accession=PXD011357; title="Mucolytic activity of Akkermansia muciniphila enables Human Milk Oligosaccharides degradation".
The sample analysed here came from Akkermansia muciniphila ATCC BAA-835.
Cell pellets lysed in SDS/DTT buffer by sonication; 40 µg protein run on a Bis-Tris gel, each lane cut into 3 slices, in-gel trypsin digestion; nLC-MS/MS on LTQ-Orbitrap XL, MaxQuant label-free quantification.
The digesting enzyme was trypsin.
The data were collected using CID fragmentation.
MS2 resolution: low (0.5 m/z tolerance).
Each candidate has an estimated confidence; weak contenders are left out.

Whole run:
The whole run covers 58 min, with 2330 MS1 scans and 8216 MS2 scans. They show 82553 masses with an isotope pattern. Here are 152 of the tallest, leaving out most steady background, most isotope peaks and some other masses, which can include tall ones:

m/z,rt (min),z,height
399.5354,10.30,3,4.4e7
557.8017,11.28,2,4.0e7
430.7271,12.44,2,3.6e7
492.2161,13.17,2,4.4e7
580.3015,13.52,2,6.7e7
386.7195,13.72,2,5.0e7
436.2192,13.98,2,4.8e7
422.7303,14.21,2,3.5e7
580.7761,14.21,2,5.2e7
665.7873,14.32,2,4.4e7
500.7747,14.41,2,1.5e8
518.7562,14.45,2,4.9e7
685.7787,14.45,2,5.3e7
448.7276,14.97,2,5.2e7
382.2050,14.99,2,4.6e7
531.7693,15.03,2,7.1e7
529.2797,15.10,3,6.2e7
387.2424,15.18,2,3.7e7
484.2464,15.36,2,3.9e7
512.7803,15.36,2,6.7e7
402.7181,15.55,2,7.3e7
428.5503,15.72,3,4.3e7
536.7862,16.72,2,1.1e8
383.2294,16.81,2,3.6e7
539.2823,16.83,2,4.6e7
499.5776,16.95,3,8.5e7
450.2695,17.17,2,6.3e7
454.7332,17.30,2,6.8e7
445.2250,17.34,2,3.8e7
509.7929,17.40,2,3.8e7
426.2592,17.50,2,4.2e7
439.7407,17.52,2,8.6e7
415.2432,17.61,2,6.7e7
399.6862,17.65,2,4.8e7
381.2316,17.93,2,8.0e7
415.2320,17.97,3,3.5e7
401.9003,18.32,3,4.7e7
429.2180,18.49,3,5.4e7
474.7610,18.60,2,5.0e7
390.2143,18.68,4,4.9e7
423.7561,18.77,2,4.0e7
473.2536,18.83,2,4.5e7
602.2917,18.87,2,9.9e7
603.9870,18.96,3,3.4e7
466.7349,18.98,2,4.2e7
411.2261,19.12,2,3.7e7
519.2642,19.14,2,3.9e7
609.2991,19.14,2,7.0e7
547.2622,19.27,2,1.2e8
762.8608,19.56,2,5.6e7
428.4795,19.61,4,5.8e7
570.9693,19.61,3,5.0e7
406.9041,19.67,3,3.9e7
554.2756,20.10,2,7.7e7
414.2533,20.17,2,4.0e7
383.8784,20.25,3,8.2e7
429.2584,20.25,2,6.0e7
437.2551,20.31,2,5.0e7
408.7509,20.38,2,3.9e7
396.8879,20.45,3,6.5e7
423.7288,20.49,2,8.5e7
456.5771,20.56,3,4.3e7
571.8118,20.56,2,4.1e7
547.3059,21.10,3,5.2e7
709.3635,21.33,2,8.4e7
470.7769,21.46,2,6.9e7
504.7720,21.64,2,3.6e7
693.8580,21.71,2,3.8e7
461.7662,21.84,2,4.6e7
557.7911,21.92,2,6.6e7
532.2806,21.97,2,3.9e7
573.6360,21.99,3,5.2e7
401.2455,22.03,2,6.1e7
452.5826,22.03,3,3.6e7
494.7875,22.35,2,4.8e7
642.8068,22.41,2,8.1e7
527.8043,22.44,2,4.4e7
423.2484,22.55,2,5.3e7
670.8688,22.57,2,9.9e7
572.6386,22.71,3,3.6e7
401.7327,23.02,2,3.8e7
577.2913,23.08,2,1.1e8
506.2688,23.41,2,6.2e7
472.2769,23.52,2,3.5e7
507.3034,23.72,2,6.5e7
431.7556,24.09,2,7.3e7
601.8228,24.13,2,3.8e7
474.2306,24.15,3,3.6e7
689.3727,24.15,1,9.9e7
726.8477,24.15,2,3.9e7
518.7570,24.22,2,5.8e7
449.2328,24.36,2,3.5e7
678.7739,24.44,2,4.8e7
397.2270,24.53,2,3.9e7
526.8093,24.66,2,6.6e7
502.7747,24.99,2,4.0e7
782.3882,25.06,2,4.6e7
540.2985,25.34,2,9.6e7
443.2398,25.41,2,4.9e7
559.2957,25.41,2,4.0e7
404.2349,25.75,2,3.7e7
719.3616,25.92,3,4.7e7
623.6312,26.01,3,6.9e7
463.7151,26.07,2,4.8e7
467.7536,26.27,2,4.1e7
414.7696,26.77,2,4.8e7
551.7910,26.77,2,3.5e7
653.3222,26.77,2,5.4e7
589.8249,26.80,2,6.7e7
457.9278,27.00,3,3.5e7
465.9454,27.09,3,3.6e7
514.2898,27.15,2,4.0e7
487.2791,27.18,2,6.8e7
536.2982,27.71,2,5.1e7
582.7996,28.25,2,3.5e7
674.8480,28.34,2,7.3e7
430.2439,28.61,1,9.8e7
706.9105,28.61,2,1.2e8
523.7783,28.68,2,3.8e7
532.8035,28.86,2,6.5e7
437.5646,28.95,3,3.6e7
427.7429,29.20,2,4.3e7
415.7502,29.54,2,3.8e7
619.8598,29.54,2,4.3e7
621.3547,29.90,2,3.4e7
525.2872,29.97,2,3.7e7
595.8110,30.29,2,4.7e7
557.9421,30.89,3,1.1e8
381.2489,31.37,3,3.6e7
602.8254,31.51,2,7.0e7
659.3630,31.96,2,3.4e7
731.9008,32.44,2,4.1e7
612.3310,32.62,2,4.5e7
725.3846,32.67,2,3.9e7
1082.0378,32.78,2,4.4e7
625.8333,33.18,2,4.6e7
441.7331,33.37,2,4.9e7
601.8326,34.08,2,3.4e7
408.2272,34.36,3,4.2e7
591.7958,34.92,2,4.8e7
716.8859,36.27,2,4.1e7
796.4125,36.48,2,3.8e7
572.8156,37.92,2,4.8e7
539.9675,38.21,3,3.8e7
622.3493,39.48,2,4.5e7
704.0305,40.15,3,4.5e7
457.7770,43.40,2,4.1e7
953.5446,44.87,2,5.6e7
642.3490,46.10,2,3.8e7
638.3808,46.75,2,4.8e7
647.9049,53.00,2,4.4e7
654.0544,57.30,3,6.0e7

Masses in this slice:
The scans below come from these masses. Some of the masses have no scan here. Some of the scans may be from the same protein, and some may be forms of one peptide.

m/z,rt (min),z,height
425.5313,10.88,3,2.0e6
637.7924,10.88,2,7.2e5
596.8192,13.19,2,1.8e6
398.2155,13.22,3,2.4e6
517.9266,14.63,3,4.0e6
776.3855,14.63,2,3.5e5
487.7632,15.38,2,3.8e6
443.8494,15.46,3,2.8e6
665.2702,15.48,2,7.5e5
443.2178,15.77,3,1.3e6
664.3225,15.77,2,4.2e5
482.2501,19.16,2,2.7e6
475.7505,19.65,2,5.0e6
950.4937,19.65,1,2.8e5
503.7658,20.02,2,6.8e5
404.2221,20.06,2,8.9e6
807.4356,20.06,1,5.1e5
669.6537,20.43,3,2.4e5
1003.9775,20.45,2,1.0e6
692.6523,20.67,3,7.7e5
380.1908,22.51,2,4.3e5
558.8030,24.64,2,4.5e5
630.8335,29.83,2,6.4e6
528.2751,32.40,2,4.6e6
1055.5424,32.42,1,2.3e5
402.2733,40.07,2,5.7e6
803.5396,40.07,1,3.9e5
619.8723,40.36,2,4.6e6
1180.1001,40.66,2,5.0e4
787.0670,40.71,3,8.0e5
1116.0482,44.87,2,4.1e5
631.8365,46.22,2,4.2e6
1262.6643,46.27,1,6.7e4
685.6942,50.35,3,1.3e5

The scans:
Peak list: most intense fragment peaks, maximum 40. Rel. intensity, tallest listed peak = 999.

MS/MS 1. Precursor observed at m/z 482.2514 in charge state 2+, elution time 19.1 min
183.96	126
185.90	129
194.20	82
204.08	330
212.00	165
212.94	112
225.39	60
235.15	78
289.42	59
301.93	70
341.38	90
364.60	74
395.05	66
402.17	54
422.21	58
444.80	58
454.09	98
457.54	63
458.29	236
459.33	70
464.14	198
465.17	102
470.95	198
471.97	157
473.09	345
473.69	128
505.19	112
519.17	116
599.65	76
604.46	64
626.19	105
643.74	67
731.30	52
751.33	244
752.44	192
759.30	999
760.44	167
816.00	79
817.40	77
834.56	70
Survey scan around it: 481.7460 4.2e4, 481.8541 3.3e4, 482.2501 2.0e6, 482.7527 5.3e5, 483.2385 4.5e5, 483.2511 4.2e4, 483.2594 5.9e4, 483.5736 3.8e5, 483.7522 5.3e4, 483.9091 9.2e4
Call: unknown

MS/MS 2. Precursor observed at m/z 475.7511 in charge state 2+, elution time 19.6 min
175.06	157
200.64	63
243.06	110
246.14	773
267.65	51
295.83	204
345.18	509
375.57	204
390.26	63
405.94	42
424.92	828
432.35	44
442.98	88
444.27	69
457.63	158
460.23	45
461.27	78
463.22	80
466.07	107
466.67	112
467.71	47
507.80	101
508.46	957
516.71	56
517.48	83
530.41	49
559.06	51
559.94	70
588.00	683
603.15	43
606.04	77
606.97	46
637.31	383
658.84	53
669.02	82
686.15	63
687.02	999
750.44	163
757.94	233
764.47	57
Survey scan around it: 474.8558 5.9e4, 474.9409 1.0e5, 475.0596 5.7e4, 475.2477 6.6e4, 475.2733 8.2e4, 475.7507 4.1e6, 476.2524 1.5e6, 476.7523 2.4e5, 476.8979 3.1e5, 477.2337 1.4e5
Call: EALEYVAR (almost certain)
Protein: Type II and III secretion system protein (Amuc_1638, B2UM14)
Peak assignments:
175.06	157	y1
200.64	63	unassigned
243.06	110	unassigned
246.14	773	y2
267.65	51	unassigned
295.83	204	unassigned
345.18	509	y3
375.57	204	y6^2
390.26	63	unassigned
405.94	42	unassigned
424.92	828	unassigned
432.35	44	unassigned
442.98	88	b4
444.27	69	unassigned
457.63	158	unassigned
460.23	45	unassigned
461.27	78	unassigned
463.22	80	unassigned
466.07	107	unassigned
466.67	112	parent-18^2
467.71	47	unassigned
507.80	101	unassigned
508.46	957	y4
516.71	56	unassigned
517.48	83	unassigned
530.41	49	unassigned
559.06	51	unassigned
559.94	70	unassigned
588.00	683	unassigned
603.15	43	unassigned
606.04	77	unassigned
606.97	46	unassigned
637.31	383	y5
658.84	53	unassigned
669.02	82	unassigned
686.15	63	unassigned
687.02	999	unassigned
750.44	163	y6
757.94	233	unassigned
764.47	57	unassigned

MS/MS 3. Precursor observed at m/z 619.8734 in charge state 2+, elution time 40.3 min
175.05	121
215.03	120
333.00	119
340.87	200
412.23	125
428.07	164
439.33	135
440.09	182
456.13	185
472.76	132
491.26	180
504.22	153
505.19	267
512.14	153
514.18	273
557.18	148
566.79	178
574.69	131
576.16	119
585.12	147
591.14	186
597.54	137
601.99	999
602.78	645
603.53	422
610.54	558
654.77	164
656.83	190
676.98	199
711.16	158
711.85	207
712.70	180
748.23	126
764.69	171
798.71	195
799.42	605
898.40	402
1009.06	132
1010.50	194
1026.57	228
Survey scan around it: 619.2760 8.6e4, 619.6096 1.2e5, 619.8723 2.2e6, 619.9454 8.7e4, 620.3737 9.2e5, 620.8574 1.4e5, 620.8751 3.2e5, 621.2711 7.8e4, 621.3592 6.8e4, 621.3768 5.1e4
Call: VLQVPDIDVLK (highly likely)
Protein: Meso-diaminopimelate D-dehydrogenase (Amuc_0581, B2UPE1)
Peak assignments:
175.05	121	unassigned
215.03	120	unassigned
333.00	119	unassigned
340.87	200	unassigned
412.23	125	a4
428.07	164	unassigned
439.33	135	unassigned
440.09	182	b4
456.13	185	y4-18
472.76	132	unassigned
491.26	180	unassigned
504.22	153	unassigned
505.19	267	unassigned
512.14	153	unassigned
514.18	273	unassigned
557.18	148	unassigned
566.79	178	unassigned
574.69	131	unassigned
576.16	119	unassigned
585.12	147	unassigned
591.14	186	unassigned
597.54	137	unassigned
601.99	999	unassigned
602.78	645	unassigned
603.53	422	unassigned
610.54	558	parent-18^2
654.77	164	unassigned
656.83	190	unassigned
676.98	199	unassigned
711.16	158	unassigned
711.85	207	unassigned
712.70	180	unassigned
748.23	126	b7-17
764.69	171	unassigned
798.71	195	unassigned
799.42	605	y7
898.40	402	y8
1009.06	132	unassigned
1010.50	194	unassigned
1026.57	228	y9

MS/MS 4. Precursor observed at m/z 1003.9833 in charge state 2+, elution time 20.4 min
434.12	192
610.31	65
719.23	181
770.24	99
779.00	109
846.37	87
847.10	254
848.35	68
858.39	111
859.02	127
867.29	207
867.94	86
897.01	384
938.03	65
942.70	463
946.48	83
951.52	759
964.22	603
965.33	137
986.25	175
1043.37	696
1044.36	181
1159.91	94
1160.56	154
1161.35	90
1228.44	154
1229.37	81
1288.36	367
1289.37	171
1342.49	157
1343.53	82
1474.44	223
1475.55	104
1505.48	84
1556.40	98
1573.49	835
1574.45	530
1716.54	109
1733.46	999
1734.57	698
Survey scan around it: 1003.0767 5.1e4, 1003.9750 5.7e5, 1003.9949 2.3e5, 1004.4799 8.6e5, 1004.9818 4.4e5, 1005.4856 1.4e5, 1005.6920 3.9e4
Call: TLTGEYNGKPVQGEVC[+57.0215]PAS (almost certain)
Protein: Cytochrome-c peroxidase (Amuc_1091, B2UR32)
Peak assignments:
434.12	192	y4
610.31	65	unassigned
719.23	181	y7
770.24	99	unassigned
779.00	109	b7
846.37	87	y16^2
847.10	254	y8
848.35	68	unassigned
858.39	111	unassigned
859.02	127	unassigned
867.29	207	b16^2
867.94	86	unassigned
897.01	384	y17^2
938.03	65	unassigned
942.70	463	unassigned
946.48	83	y9 or b9-18
951.52	759	b18^2
964.22	603	b9
965.33	137	b9 iso1
986.25	175	unassigned
1043.37	696	y10
1044.36	181	unassigned
1159.91	94	unassigned
1160.56	154	b11
1161.35	90	unassigned
1228.44	154	y12
1229.37	81	y12 iso1
1288.36	367	b12
1289.37	171	b12 iso1
1342.49	157	y13
1343.53	82	y13 iso1
1474.44	223	b14
1475.55	104	b14 iso1
1505.48	84	y14
1556.40	98	unassigned
1573.49	835	b15
1574.45	530	b15 iso1
1716.54	109	b16-17
1733.46	999	b16
1734.57	698	b16 iso1

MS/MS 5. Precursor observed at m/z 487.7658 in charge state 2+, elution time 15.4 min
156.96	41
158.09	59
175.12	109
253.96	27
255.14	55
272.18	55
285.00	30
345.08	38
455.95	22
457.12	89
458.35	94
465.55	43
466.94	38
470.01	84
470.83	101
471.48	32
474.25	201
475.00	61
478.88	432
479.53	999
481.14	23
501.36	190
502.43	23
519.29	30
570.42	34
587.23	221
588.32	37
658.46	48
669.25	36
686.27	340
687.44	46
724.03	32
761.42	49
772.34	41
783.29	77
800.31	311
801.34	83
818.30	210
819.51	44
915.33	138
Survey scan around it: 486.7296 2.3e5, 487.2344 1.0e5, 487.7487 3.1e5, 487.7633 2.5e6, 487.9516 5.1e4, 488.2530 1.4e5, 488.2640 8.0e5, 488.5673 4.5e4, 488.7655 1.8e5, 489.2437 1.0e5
Call: RGMELVNR (almost certain)
Protein: Type II and III secretion system protein (Amuc_1638, B2UM14)
Peak assignments:
156.96	41	unassigned
158.09	59	y1-17
175.12	109	y1
253.96	27	unassigned
255.14	55	unassigned
272.18	55	y2-17
285.00	30	unassigned
345.08	38	b3
455.95	22	unassigned
457.12	89	b4-17
458.35	94	unassigned
465.55	43	unassigned
466.94	38	unassigned
470.01	84	unassigned
470.83	101	unassigned
471.48	32	unassigned
474.25	201	b4
475.00	61	unassigned
478.88	432	parent-18^2
479.53	999	unassigned
481.14	23	unassigned
501.36	190	y4
502.43	23	y4 iso1
519.29	30	unassigned
570.42	34	unassigned
587.23	221	b5
588.32	37	b5 iso1
658.46	48	unassigned
669.25	36	b6-17
686.27	340	b6
687.44	46	b6 iso1
724.03	32	unassigned
761.42	49	y6
772.34	41	a7
783.29	77	b7-17
800.31	311	b7
801.34	83	b7 iso1
818.30	210	y7
819.51	44	unassigned
915.33	138	unassigned

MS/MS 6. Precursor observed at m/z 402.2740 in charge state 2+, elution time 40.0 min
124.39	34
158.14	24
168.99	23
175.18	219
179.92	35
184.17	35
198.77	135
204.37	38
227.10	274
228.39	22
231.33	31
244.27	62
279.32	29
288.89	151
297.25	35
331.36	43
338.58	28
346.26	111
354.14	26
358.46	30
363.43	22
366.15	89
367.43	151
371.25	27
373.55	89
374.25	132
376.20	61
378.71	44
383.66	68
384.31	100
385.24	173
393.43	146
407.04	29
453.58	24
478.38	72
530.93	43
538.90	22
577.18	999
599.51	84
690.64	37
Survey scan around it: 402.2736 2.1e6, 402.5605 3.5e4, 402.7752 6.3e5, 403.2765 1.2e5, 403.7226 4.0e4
Call: LLVAFLK (highly likely)
Protein: Cytochrome-c peroxidase (Amuc_1091, B2UR32)
Peak assignments:
124.39	34	unassigned
158.14	24	unassigned
168.99	23	unassigned
175.18	219	unassigned
179.92	35	unassigned
184.17	35	unassigned
198.77	135	unassigned
204.37	38	unassigned
227.10	274	b2
228.39	22	unassigned
231.33	31	unassigned
244.27	62	unassigned
279.32	29	unassigned
288.89	151	unassigned
297.25	35	unassigned
331.36	43	unassigned
338.58	28	unassigned
346.26	111	unassigned
354.14	26	unassigned
358.46	30	unassigned
363.43	22	unassigned
366.15	89	unassigned
367.43	151	unassigned
371.25	27	unassigned
373.55	89	unassigned
374.25	132	unassigned
376.20	61	unassigned
378.71	44	unassigned
383.66	68	unassigned
384.31	100	unassigned
385.24	173	unassigned
393.43	146	parent-18^2
407.04	29	unassigned
453.58	24	unassigned
478.38	72	y4
530.93	43	unassigned
538.90	22	unassigned
577.18	999	y5
599.51	84	unassigned
690.64	37	unassigned

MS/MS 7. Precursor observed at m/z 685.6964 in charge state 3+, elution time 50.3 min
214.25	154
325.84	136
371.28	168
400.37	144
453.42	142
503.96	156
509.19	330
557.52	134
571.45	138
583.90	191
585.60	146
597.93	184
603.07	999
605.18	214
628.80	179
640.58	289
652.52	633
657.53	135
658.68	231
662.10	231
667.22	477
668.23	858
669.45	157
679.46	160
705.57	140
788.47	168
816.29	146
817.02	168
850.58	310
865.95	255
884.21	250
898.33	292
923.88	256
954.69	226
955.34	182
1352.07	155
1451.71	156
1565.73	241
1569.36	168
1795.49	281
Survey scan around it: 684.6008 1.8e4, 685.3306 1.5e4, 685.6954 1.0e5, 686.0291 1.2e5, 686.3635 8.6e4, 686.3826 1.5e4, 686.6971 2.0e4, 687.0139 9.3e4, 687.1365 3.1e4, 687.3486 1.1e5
Call: FLETSIADASVAVAQEYIK (about even)
Protein: Type II and III secretion system protein (Amuc_1638, B2UM14), if the peptide is right
Peak assignments:
214.25	154	unassigned
325.84	136	unassigned
371.28	168	unassigned
400.37	144	unassigned
453.42	142	unassigned
503.96	156	unassigned
509.19	330	b10-18^2
557.52	134	unassigned
571.45	138	unassigned
583.90	191	unassigned
585.60	146	unassigned
597.93	184	unassigned
603.07	999	b12^2
605.18	214	unassigned
628.80	179	unassigned
640.58	289	unassigned
652.52	633	b13^2
657.53	135	unassigned
658.68	231	unassigned
662.10	231	unassigned
667.22	477	unassigned
668.23	858	unassigned
669.45	157	unassigned
679.46	160	b14-18^2
705.57	140	unassigned
788.47	168	unassigned
816.29	146	unassigned
817.02	168	b16^2
850.58	310	y7
865.95	255	unassigned
884.21	250	unassigned
898.33	292	y17^2 or b17^2
923.88	256	unassigned
954.69	226	y18^2
955.34	182	b18^2
1352.07	155	unassigned
1451.71	156	unassigned
1565.73	241	unassigned
1569.36	168	unassigned
1795.49	281	unassigned

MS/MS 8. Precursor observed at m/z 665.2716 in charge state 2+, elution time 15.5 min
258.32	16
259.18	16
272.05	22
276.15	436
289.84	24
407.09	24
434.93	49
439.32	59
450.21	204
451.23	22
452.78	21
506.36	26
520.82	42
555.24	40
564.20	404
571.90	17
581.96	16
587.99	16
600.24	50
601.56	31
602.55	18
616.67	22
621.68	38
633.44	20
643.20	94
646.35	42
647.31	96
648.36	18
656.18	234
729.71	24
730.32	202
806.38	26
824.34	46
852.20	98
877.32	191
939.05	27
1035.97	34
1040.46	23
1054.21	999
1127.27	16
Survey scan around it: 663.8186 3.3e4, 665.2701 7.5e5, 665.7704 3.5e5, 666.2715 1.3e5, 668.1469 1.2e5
Call: SDSYFSHDDTR (almost certain)
Protein: Meso-diaminopimelate D-dehydrogenase (Amuc_0581, B2UPE1)
Peak assignments:
258.32	16	unassigned
259.18	16	unassigned
272.05	22	b3-18
276.15	436	y2
289.84	24	unassigned
407.09	24	unassigned
434.93	49	unassigned
439.32	59	y7^2
450.21	204	unassigned
451.23	22	unassigned
452.78	21	unassigned
506.36	26	y4
520.82	42	y8^2
555.24	40	y9-18^2
564.20	404	y9^2
571.90	17	unassigned
581.96	16	unassigned
587.99	16	unassigned
600.24	50	b5
601.56	31	unassigned
602.55	18	unassigned
616.67	22	unassigned
621.68	38	y10^2
633.44	20	unassigned
643.20	94	y5
646.35	42	unassigned
647.31	96	unassigned
648.36	18	unassigned
656.18	234	parent-18^2
729.71	24	unassigned
730.32	202	y6
806.38	26	b7-18
824.34	46	b7
852.20	98	unassigned
877.32	191	y7
939.05	27	unassigned
1035.97	34	unassigned
1040.46	23	y8
1054.21	999	b9
1127.27	16	unassigned

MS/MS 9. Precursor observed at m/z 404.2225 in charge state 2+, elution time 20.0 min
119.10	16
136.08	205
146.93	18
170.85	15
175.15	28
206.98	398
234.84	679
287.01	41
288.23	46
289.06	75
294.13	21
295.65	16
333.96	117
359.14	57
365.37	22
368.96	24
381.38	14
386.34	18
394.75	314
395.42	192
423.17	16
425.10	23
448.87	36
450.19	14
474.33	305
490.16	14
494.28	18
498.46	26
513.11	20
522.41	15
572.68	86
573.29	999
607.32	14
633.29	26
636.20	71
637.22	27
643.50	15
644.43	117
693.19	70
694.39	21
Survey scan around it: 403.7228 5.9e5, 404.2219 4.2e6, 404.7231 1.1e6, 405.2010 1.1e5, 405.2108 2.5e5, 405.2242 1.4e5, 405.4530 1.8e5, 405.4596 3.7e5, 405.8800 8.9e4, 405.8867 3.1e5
Call: YAVDALR (almost certain)
Protein: Meso-diaminopimelate D-dehydrogenase (Amuc_0581, B2UPE1)
Peak assignments:
119.10	16	unassigned
136.08	205	unassigned
146.93	18	unassigned
170.85	15	unassigned
175.15	28	y1
206.98	398	a2
234.84	679	b2
287.01	41	unassigned
288.23	46	y2
289.06	75	unassigned
294.13	21	unassigned
295.65	16	unassigned
333.96	117	b3
359.14	57	y3
365.37	22	unassigned
368.96	24	unassigned
381.38	14	unassigned
386.34	18	unassigned
394.75	314	parent-18^2
395.42	192	unassigned
423.17	16	unassigned
425.10	23	unassigned
448.87	36	unassigned
450.19	14	unassigned
474.33	305	y4
490.16	14	unassigned
494.28	18	unassigned
498.46	26	unassigned
513.11	20	unassigned
522.41	15	unassigned
572.68	86	unassigned
573.29	999	y5
607.32	14	unassigned
633.29	26	b6
636.20	71	unassigned
637.22	27	unassigned
643.50	15	unassigned
644.43	117	y6
693.19	70	unassigned
694.39	21	unassigned

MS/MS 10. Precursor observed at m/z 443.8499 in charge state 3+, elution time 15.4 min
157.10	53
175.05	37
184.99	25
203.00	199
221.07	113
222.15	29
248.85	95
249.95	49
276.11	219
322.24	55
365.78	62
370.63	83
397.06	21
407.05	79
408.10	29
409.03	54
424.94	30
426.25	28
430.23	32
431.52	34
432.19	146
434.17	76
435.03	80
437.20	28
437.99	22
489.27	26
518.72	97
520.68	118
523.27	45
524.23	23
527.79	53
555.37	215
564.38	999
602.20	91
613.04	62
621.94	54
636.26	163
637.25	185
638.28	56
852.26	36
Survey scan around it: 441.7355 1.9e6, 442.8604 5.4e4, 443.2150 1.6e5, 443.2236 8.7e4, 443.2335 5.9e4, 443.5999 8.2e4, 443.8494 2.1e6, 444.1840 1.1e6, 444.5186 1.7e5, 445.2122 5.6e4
Same neutral mass as scan 8, at another charge and at about the same time. The peaks in common include scan 8's y2, y8^2, y9^2 and y10^2.
Call: SDSYFSHDDTR (almost certain)
Protein: Meso-diaminopimelate D-dehydrogenase (Amuc_0581, B2UPE1)
Peak assignments:
157.10	53	y1-18
175.05	37	unassigned
184.99	25	b2-18
203.00	199	b2
221.07	113	unassigned
222.15	29	unassigned
248.85	95	unassigned
249.95	49	unassigned
276.11	219	y2
322.24	55	y5^2
365.78	62	y6^2
370.63	83	y9-18^3
397.06	21	unassigned
407.05	79	unassigned
408.10	29	unassigned
409.03	54	unassigned
424.94	30	unassigned
426.25	28	unassigned
430.23	32	unassigned
431.52	34	unassigned
432.19	146	unassigned
434.17	76	unassigned
435.03	80	unassigned
437.20	28	unassigned
437.99	22	unassigned
489.27	26	y4-17
518.72	97	b9-18^2
520.68	118	y8^2
523.27	45	unassigned
524.23	23	unassigned
527.79	53	b9^2
555.37	215	y9-18^2
564.38	999	y9^2
602.20	91	unassigned
613.04	62	unassigned
621.94	54	y10^2
636.26	163	unassigned
637.25	185	unassigned
638.28	56	unassigned
852.26	36	unassigned

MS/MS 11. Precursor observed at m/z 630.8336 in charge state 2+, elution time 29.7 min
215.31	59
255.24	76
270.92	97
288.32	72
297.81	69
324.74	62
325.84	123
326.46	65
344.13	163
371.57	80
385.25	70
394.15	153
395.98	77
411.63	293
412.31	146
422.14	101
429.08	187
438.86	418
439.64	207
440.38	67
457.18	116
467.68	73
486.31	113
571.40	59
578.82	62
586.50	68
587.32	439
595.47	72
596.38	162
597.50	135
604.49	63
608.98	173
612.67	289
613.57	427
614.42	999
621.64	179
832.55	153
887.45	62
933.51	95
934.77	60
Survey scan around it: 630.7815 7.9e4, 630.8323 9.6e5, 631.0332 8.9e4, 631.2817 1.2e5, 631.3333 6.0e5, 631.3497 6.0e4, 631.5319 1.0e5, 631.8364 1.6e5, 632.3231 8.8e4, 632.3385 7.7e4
Call: TLITPNSPFDR (highly likely)
Protein: Cytochrome-c peroxidase (Amuc_1091, B2UR32)
Peak assignments:
215.31	59	b2
255.24	76	unassigned
270.92	97	unassigned
288.32	72	unassigned
297.81	69	unassigned
324.74	62	unassigned
325.84	123	unassigned
326.46	65	unassigned
344.13	163	unassigned
371.57	80	unassigned
385.25	70	unassigned
394.15	153	unassigned
395.98	77	unassigned
411.63	293	unassigned
412.31	146	unassigned
422.14	101	unassigned
429.08	187	unassigned
438.86	418	unassigned
439.64	207	unassigned
440.38	67	unassigned
457.18	116	unassigned
467.68	73	unassigned
486.31	113	unassigned
571.40	59	y10-18^2
578.82	62	unassigned
586.50	68	unassigned
587.32	439	unassigned
595.47	72	unassigned
596.38	162	unassigned
597.50	135	unassigned
604.49	63	y5-17
608.98	173	unassigned
612.67	289	unassigned
613.57	427	unassigned
614.42	999	unassigned
621.64	179	unassigned
832.55	153	y7
887.45	62	unassigned
933.51	95	y8
934.77	60	unassigned

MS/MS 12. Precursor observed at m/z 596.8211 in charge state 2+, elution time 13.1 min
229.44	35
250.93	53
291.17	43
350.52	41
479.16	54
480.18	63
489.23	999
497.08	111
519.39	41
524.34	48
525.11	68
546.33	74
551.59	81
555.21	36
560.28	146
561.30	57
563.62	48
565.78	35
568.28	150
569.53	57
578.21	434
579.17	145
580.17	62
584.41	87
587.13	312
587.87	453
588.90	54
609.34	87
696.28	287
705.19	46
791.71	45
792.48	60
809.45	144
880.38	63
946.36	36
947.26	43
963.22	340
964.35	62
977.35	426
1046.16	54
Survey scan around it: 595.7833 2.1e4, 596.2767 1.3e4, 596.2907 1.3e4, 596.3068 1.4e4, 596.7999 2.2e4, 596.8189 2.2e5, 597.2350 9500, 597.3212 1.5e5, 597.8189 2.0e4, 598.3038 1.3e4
Call: TNPALSPEHVK (almost certain)
Protein: Type II and III secretion system protein (Amuc_1638, B2UM14)
Peak assignments:
229.44	35	unassigned
250.93	53	unassigned
291.17	43	unassigned
350.52	41	unassigned
479.16	54	b5-18
480.18	63	unassigned
489.23	999	y9^2
497.08	111	b5
519.39	41	unassigned
524.34	48	unassigned
525.11	68	unassigned
546.33	74	y10^2
551.59	81	unassigned
555.21	36	unassigned
560.28	146	unassigned
561.30	57	unassigned
563.62	48	unassigned
565.78	35	unassigned
568.28	150	unassigned
569.53	57	unassigned
578.21	434	unassigned
579.17	145	unassigned
580.17	62	unassigned
584.41	87	b6
587.13	312	unassigned
587.87	453	parent-18^2
588.90	54	unassigned
609.34	87	y5
696.28	287	y6
705.19	46	unassigned
791.71	45	unassigned
792.48	60	unassigned
809.45	144	y7
880.38	63	y8
946.36	36	unassigned
947.26	43	b9
963.22	340	unassigned
964.35	62	unassigned
977.35	426	y9
1046.16	54	unassigned

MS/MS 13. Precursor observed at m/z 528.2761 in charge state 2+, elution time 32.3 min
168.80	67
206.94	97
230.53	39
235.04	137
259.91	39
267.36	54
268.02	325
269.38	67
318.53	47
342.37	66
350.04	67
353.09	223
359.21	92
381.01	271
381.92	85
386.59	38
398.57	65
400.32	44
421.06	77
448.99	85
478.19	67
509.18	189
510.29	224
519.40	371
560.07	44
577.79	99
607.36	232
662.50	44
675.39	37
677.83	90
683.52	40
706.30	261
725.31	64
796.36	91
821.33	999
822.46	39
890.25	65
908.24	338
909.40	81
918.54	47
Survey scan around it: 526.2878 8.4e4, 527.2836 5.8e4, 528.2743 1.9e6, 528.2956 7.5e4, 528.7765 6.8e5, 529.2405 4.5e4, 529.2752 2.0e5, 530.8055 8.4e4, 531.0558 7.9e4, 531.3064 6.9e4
Call: FSDVEFAIK (almost certain)
Protein: Meso-diaminopimelate D-dehydrogenase (Amuc_0581, B2UPE1)
Peak assignments:
168.80	67	unassigned
206.94	97	a2
230.53	39	unassigned
235.04	137	b2
259.91	39	y2
267.36	54	unassigned
268.02	325	unassigned
269.38	67	unassigned
318.53	47	unassigned
342.37	66	unassigned
350.04	67	b3
353.09	223	unassigned
359.21	92	unassigned
381.01	271	unassigned
381.92	85	unassigned
386.59	38	unassigned
398.57	65	unassigned
400.32	44	unassigned
421.06	77	a4
448.99	85	b4
478.19	67	y4
509.18	189	unassigned
510.29	224	unassigned
519.40	371	parent-18^2
560.07	44	b5-18
577.79	99	unassigned
607.36	232	y5
662.50	44	unassigned
675.39	37	unassigned
677.83	90	unassigned
683.52	40	unassigned
706.30	261	y6
725.31	64	b6
796.36	91	b7
821.33	999	y7
822.46	39	y7 iso1
890.25	65	y8-18
908.24	338	y8
909.40	81	unassigned
918.54	47	unassigned

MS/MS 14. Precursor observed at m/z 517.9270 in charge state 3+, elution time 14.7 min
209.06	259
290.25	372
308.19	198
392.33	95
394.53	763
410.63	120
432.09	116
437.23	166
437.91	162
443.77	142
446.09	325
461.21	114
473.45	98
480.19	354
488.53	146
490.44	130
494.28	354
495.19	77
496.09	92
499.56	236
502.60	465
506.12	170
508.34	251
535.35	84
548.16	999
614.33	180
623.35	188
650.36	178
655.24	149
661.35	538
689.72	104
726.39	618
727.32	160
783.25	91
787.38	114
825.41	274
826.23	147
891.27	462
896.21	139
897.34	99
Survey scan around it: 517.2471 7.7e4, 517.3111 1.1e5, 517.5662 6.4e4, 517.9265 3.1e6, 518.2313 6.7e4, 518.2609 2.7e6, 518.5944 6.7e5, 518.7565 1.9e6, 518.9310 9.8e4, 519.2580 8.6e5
Call: YLKGDENAISENAK (highly likely)
Protein: Cytochrome-c peroxidase (Amuc_1091, B2UR32)
Peak assignments:
209.06	259	unassigned
290.25	372	unassigned
308.19	198	unassigned
392.33	95	unassigned
394.53	763	unassigned
410.63	120	b7^2
432.09	116	unassigned
437.23	166	b8-18^2
437.91	162	unassigned
443.77	142	unassigned
446.09	325	b8^2
461.21	114	y4
473.45	98	unassigned
480.19	354	unassigned
488.53	146	y9^2
490.44	130	unassigned
494.28	354	unassigned
495.19	77	unassigned
496.09	92	unassigned
499.56	236	unassigned
502.60	465	b9^2
506.12	170	unassigned
508.34	251	unassigned
535.35	84	unassigned
548.16	999	y5
614.33	180	unassigned
623.35	188	unassigned
650.36	178	unassigned
655.24	149	unassigned
661.35	538	y6
689.72	104	unassigned
726.39	618	unassigned
727.32	160	unassigned
783.25	91	unassigned
787.38	114	unassigned
825.41	274	unassigned
826.23	147	unassigned
891.27	462	b8
896.21	139	unassigned
897.34	99	unassigned

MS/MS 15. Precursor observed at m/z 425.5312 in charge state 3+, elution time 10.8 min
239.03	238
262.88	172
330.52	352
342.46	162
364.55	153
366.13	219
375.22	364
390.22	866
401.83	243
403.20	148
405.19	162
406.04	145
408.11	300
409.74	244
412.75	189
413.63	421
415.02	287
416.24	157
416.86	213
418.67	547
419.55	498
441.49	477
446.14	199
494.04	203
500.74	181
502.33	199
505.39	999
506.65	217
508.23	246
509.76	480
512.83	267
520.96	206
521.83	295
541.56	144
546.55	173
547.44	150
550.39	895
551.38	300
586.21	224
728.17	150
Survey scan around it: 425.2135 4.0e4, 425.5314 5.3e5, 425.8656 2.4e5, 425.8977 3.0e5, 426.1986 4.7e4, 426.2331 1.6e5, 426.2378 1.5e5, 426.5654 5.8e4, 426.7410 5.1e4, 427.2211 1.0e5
Call: THDATAMTAAER (highly likely)
Protein: Type II and III secretion system protein (Amuc_1638, B2UM14)
Peak assignments:
239.03	238	b2
262.88	172	unassigned
330.52	352	unassigned
342.46	162	unassigned
364.55	153	b7^2
366.13	219	unassigned
375.22	364	y3
390.22	866	unassigned
401.83	243	unassigned
403.20	148	unassigned
405.19	162	unassigned
406.04	145	unassigned
408.11	300	unassigned
409.74	244	unassigned
412.75	189	unassigned
413.63	421	unassigned
415.02	287	unassigned
416.24	157	unassigned
416.86	213	unassigned
418.67	547	unassigned
419.55	498	unassigned
441.49	477	unassigned
446.14	199	y4
494.04	203	unassigned
500.74	181	unassigned
502.33	199	unassigned
505.39	999	unassigned
506.65	217	unassigned
508.23	246	b5-18
509.76	480	unassigned
512.83	267	unassigned
520.96	206	unassigned
521.83	295	unassigned
541.56	144	unassigned
546.55	173	unassigned
547.44	150	unassigned
550.39	895	unassigned
551.38	300	unassigned
586.21	224	unassigned
728.17	150	b7

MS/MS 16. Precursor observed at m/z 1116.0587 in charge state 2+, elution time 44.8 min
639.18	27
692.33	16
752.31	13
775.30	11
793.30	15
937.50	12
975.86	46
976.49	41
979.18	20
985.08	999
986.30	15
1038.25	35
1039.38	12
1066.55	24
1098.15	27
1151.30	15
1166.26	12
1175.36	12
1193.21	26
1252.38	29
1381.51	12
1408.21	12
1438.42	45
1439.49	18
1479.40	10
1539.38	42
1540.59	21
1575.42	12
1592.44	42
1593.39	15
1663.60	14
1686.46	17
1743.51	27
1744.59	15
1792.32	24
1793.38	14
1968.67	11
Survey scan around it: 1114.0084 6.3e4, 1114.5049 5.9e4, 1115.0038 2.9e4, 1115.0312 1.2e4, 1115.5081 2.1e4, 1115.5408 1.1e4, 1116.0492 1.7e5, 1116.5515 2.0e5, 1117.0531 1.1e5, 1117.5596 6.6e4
Call: VYPQGFTGETITNAIAEYEK (highly likely)
Protein: Cytochrome-c peroxidase (Amuc_1091, B2UR32)
Peak assignments:
639.18	27	y5
692.33	16	unassigned
752.31	13	unassigned
775.30	11	unassigned
793.30	15	unassigned
937.50	12	unassigned
975.86	46	y18-18^2
976.49	41	unassigned
979.18	20	unassigned
985.08	999	y18^2
986.30	15	unassigned
1038.25	35	y9
1039.38	12	y9 iso1
1066.55	24	y19^2
1098.15	27	unassigned
1151.30	15	unassigned
1166.26	12	unassigned
1175.36	12	unassigned
1193.21	26	b11
1252.38	29	y11
1381.51	12	unassigned
1408.21	12	unassigned
1438.42	45	y13
1439.49	18	y13 iso1
1479.40	10	b14
1539.38	42	y14
1540.59	21	unassigned
1575.42	12	unassigned
1592.44	42	b15
1593.39	15	b15 iso1
1663.60	14	b16
1686.46	17	unassigned
1743.51	27	y16
1744.59	15	y16 iso1
1792.32	24	unassigned
1793.38	14	unassigned
1968.67	11	unassigned

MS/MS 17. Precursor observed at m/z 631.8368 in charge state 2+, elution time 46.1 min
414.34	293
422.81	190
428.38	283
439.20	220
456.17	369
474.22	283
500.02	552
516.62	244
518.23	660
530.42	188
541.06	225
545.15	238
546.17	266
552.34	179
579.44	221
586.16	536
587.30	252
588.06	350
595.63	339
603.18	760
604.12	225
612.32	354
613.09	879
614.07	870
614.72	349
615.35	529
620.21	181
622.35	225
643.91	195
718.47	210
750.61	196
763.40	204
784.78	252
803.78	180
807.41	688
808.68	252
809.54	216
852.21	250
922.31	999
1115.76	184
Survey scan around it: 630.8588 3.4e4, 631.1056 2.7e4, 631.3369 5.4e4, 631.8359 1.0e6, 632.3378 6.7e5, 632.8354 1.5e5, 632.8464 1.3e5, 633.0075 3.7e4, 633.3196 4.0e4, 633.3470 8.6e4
Call: GGLLDGVEEFVK (almost certain)
Protein: Nucleotidyl transferase domain-containing protein (Amuc_0031, B2UL89)
Peak assignments:
414.34	293	unassigned
422.81	190	unassigned
428.38	283	unassigned
439.20	220	unassigned
456.17	369	b5
474.22	283	unassigned
500.02	552	unassigned
516.62	244	unassigned
518.23	660	y9^2
530.42	188	unassigned
541.06	225	unassigned
545.15	238	unassigned
546.17	266	unassigned
552.34	179	unassigned
579.44	221	unassigned
586.16	536	unassigned
587.30	252	unassigned
588.06	350	unassigned
595.63	339	unassigned
603.18	760	y11^2
604.12	225	unassigned
612.32	354	b7
613.09	879	unassigned
614.07	870	unassigned
614.72	349	unassigned
615.35	529	unassigned
620.21	181	unassigned
622.35	225	unassigned
643.91	195	unassigned
718.47	210	unassigned
750.61	196	y6
763.40	204	unassigned
784.78	252	unassigned
803.78	180	unassigned
807.41	688	y7
808.68	252	unassigned
809.54	216	unassigned
852.21	250	unassigned
922.31	999	y8
1115.76	184	unassigned

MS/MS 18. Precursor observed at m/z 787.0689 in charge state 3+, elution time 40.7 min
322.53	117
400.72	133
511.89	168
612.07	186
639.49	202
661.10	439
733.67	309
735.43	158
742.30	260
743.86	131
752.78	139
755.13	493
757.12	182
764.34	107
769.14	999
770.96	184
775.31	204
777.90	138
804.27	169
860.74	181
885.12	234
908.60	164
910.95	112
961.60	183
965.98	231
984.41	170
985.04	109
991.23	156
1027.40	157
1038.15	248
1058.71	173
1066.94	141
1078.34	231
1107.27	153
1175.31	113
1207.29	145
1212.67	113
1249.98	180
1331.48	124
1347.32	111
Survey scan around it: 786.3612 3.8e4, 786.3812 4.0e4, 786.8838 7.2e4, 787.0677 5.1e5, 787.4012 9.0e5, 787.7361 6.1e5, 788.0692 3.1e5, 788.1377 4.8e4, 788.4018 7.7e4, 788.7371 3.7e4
Compared with scan 16, this peptide measures about 128.08 Da heavier. Recurring here: that scan's y5, y18^2 and y19^2.
Call: KVYPQGFTGETITNAIAEYEK (highly likely)
Protein: Cytochrome-c peroxidase (Amuc_1091, B2UR32)
Peak assignments:
322.53	117	unassigned
400.72	133	unassigned
511.89	168	unassigned
612.07	186	unassigned
639.49	202	y5
661.10	439	b12^2
733.67	309	unassigned
735.43	158	y6-17
742.30	260	unassigned
743.86	131	unassigned
752.78	139	unassigned
755.13	493	unassigned
757.12	182	unassigned
764.34	107	unassigned
769.14	999	b14^2
770.96	184	unassigned
775.31	204	unassigned
777.90	138	unassigned
804.27	169	b15^2
860.74	181	unassigned
885.12	234	unassigned
908.60	164	unassigned
910.95	112	unassigned
961.60	183	unassigned
965.98	231	unassigned
984.41	170	unassigned
985.04	109	y18^2
991.23	156	unassigned
1027.40	157	unassigned
1038.15	248	unassigned
1058.71	173	unassigned
1066.94	141	y19^2
1078.34	231	unassigned
1107.27	153	b20^2 or y20-18^2
1175.31	113	unassigned
1207.29	145	unassigned
1212.67	113	unassigned
1249.98	180	unassigned
1331.48	124	unassigned
1347.32	111	unassigned

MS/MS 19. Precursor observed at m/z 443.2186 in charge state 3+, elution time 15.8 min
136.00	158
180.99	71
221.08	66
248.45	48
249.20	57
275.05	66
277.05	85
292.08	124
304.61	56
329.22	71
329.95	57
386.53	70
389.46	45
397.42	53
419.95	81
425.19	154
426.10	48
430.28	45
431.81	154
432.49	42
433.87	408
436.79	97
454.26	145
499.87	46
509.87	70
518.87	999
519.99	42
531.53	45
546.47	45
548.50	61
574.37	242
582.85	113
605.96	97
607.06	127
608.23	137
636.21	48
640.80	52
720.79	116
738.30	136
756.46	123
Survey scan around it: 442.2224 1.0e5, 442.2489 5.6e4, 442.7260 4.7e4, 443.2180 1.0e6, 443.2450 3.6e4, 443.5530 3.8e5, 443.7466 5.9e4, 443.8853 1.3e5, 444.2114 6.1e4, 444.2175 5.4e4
Call: YQEALDNYRR (highly likely)
Protein: Type II and III secretion system protein (Amuc_1638, B2UM14)
Peak assignments:
136.00	158	Y immonium
180.99	71	unassigned
221.08	66	unassigned
248.45	48	unassigned
249.20	57	unassigned
275.05	66	b2-17
277.05	85	unassigned
292.08	124	b2
304.61	56	y4^2
329.22	71	unassigned
329.95	57	unassigned
386.53	70	unassigned
389.46	45	unassigned
397.42	53	unassigned
419.95	81	unassigned
425.19	154	unassigned
426.10	48	unassigned
430.28	45	unassigned
431.81	154	unassigned
432.49	42	unassigned
433.87	408	unassigned
436.79	97	unassigned
454.26	145	y7^2
499.87	46	unassigned
509.87	70	unassigned
518.87	999	y8^2
519.99	42	unassigned
531.53	45	unassigned
546.47	45	unassigned
548.50	61	unassigned
574.37	242	unassigned
582.85	113	y9^2
605.96	97	unassigned
607.06	127	unassigned
608.23	137	y4
636.21	48	unassigned
640.80	52	unassigned
720.79	116	unassigned
738.30	136	unassigned
756.46	123	unassigned

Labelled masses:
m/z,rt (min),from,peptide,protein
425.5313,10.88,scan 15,THDATAMTAAER,Type II and III secretion system protein (B2UM14)
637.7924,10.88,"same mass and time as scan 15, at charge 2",THDATAMTAAER,Type II and III secretion system protein (B2UM14)
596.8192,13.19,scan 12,TNPALSPEHVK,Type II and III secretion system protein (B2UM14)
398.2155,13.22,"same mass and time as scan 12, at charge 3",TNPALSPEHVK,Type II and III secretion system protein (B2UM14)
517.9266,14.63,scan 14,YLKGDENAISENAK,Cytochrome-c peroxidase (B2UR32)
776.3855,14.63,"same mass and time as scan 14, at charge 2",YLKGDENAISENAK,Cytochrome-c peroxidase (B2UR32)
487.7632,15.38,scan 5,RGMELVNR,Type II and III secretion system protein (B2UM14)
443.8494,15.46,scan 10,SDSYFSHDDTR,Meso-diaminopimelate D-dehydrogenase (B2UPE1)
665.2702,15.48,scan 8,SDSYFSHDDTR,Meso-diaminopimelate D-dehydrogenase (B2UPE1)
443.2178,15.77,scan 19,YQEALDNYRR,Type II and III secretion system protein (B2UM14)
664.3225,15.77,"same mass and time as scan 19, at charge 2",YQEALDNYRR,Type II and III secretion system protein (B2UM14)
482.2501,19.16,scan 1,not assigned,-
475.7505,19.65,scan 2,EALEYVAR,Type II and III secretion system protein (B2UM14)
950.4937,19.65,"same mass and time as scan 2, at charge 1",EALEYVAR,Type II and III secretion system protein (B2UM14)
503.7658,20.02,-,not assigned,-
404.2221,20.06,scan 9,YAVDALR,Meso-diaminopimelate D-dehydrogenase (B2UPE1)
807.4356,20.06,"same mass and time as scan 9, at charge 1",YAVDALR,Meso-diaminopimelate D-dehydrogenase (B2UPE1)
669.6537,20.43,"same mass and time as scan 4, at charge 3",TLTGEYNGKPVQGEVC[+57.0215]PAS,Cytochrome-c peroxidase (B2UR32)
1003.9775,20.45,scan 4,TLTGEYNGKPVQGEVC[+57.0215]PAS,Cytochrome-c peroxidase (B2UR32)
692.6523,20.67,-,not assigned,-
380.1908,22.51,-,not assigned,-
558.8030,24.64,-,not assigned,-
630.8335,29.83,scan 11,TLITPNSPFDR,Cytochrome-c peroxidase (B2UR32)
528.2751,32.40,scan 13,FSDVEFAIK,Meso-diaminopimelate D-dehydrogenase (B2UPE1)
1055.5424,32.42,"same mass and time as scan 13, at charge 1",FSDVEFAIK,Meso-diaminopimelate D-dehydrogenase (B2UPE1)
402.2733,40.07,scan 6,LLVAFLK,Cytochrome-c peroxidase (B2UR32)
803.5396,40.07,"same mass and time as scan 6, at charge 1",LLVAFLK,Cytochrome-c peroxidase (B2UR32)
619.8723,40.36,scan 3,VLQVPDIDVLK,Meso-diaminopimelate D-dehydrogenase (B2UPE1)
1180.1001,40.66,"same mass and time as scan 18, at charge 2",KVYPQGFTGETITNAIAEYEK,Cytochrome-c peroxidase (B2UR32)
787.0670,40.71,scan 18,KVYPQGFTGETITNAIAEYEK,Cytochrome-c peroxidase (B2UR32)
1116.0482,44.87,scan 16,VYPQGFTGETITNAIAEYEK,Cytochrome-c peroxidase (B2UR32)
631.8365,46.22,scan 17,GGLLDGVEEFVK,Nucleotidyl transferase domain-containing protein (B2UL89)
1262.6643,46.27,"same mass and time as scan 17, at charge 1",GGLLDGVEEFVK,Nucleotidyl transferase domain-containing protein (B2UL89)
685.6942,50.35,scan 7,FLETSIADASVAVAQEYIK (uncertain),"Type II and III secretion system protein (B2UM14), if the peptide is right"

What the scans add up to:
- Scans 2, 5, 12, 15 and 19: 5 peptides of Type II and III secretion system protein (Amuc_1638, B2UM14). These scans cover residues 60-69, 141-151, 194-201, 285-296 and 331-338 of its 833 residues. Scan 7 may belong here too.
- Scans 3, 8, 9, 10 and 13: 4 peptides of Meso-diaminopimelate D-dehydrogenase (Amuc_0581, B2UPE1). These scans cover residues 15-21 and 187-217 of its 293 residues.
- Scans 4, 6, 11, 14, 16 and 18: 6 peptides of Cytochrome-c peroxidase (Amuc_1091, B2UR32). These scans cover residues 282-327 and 434-459 of its 459 residues.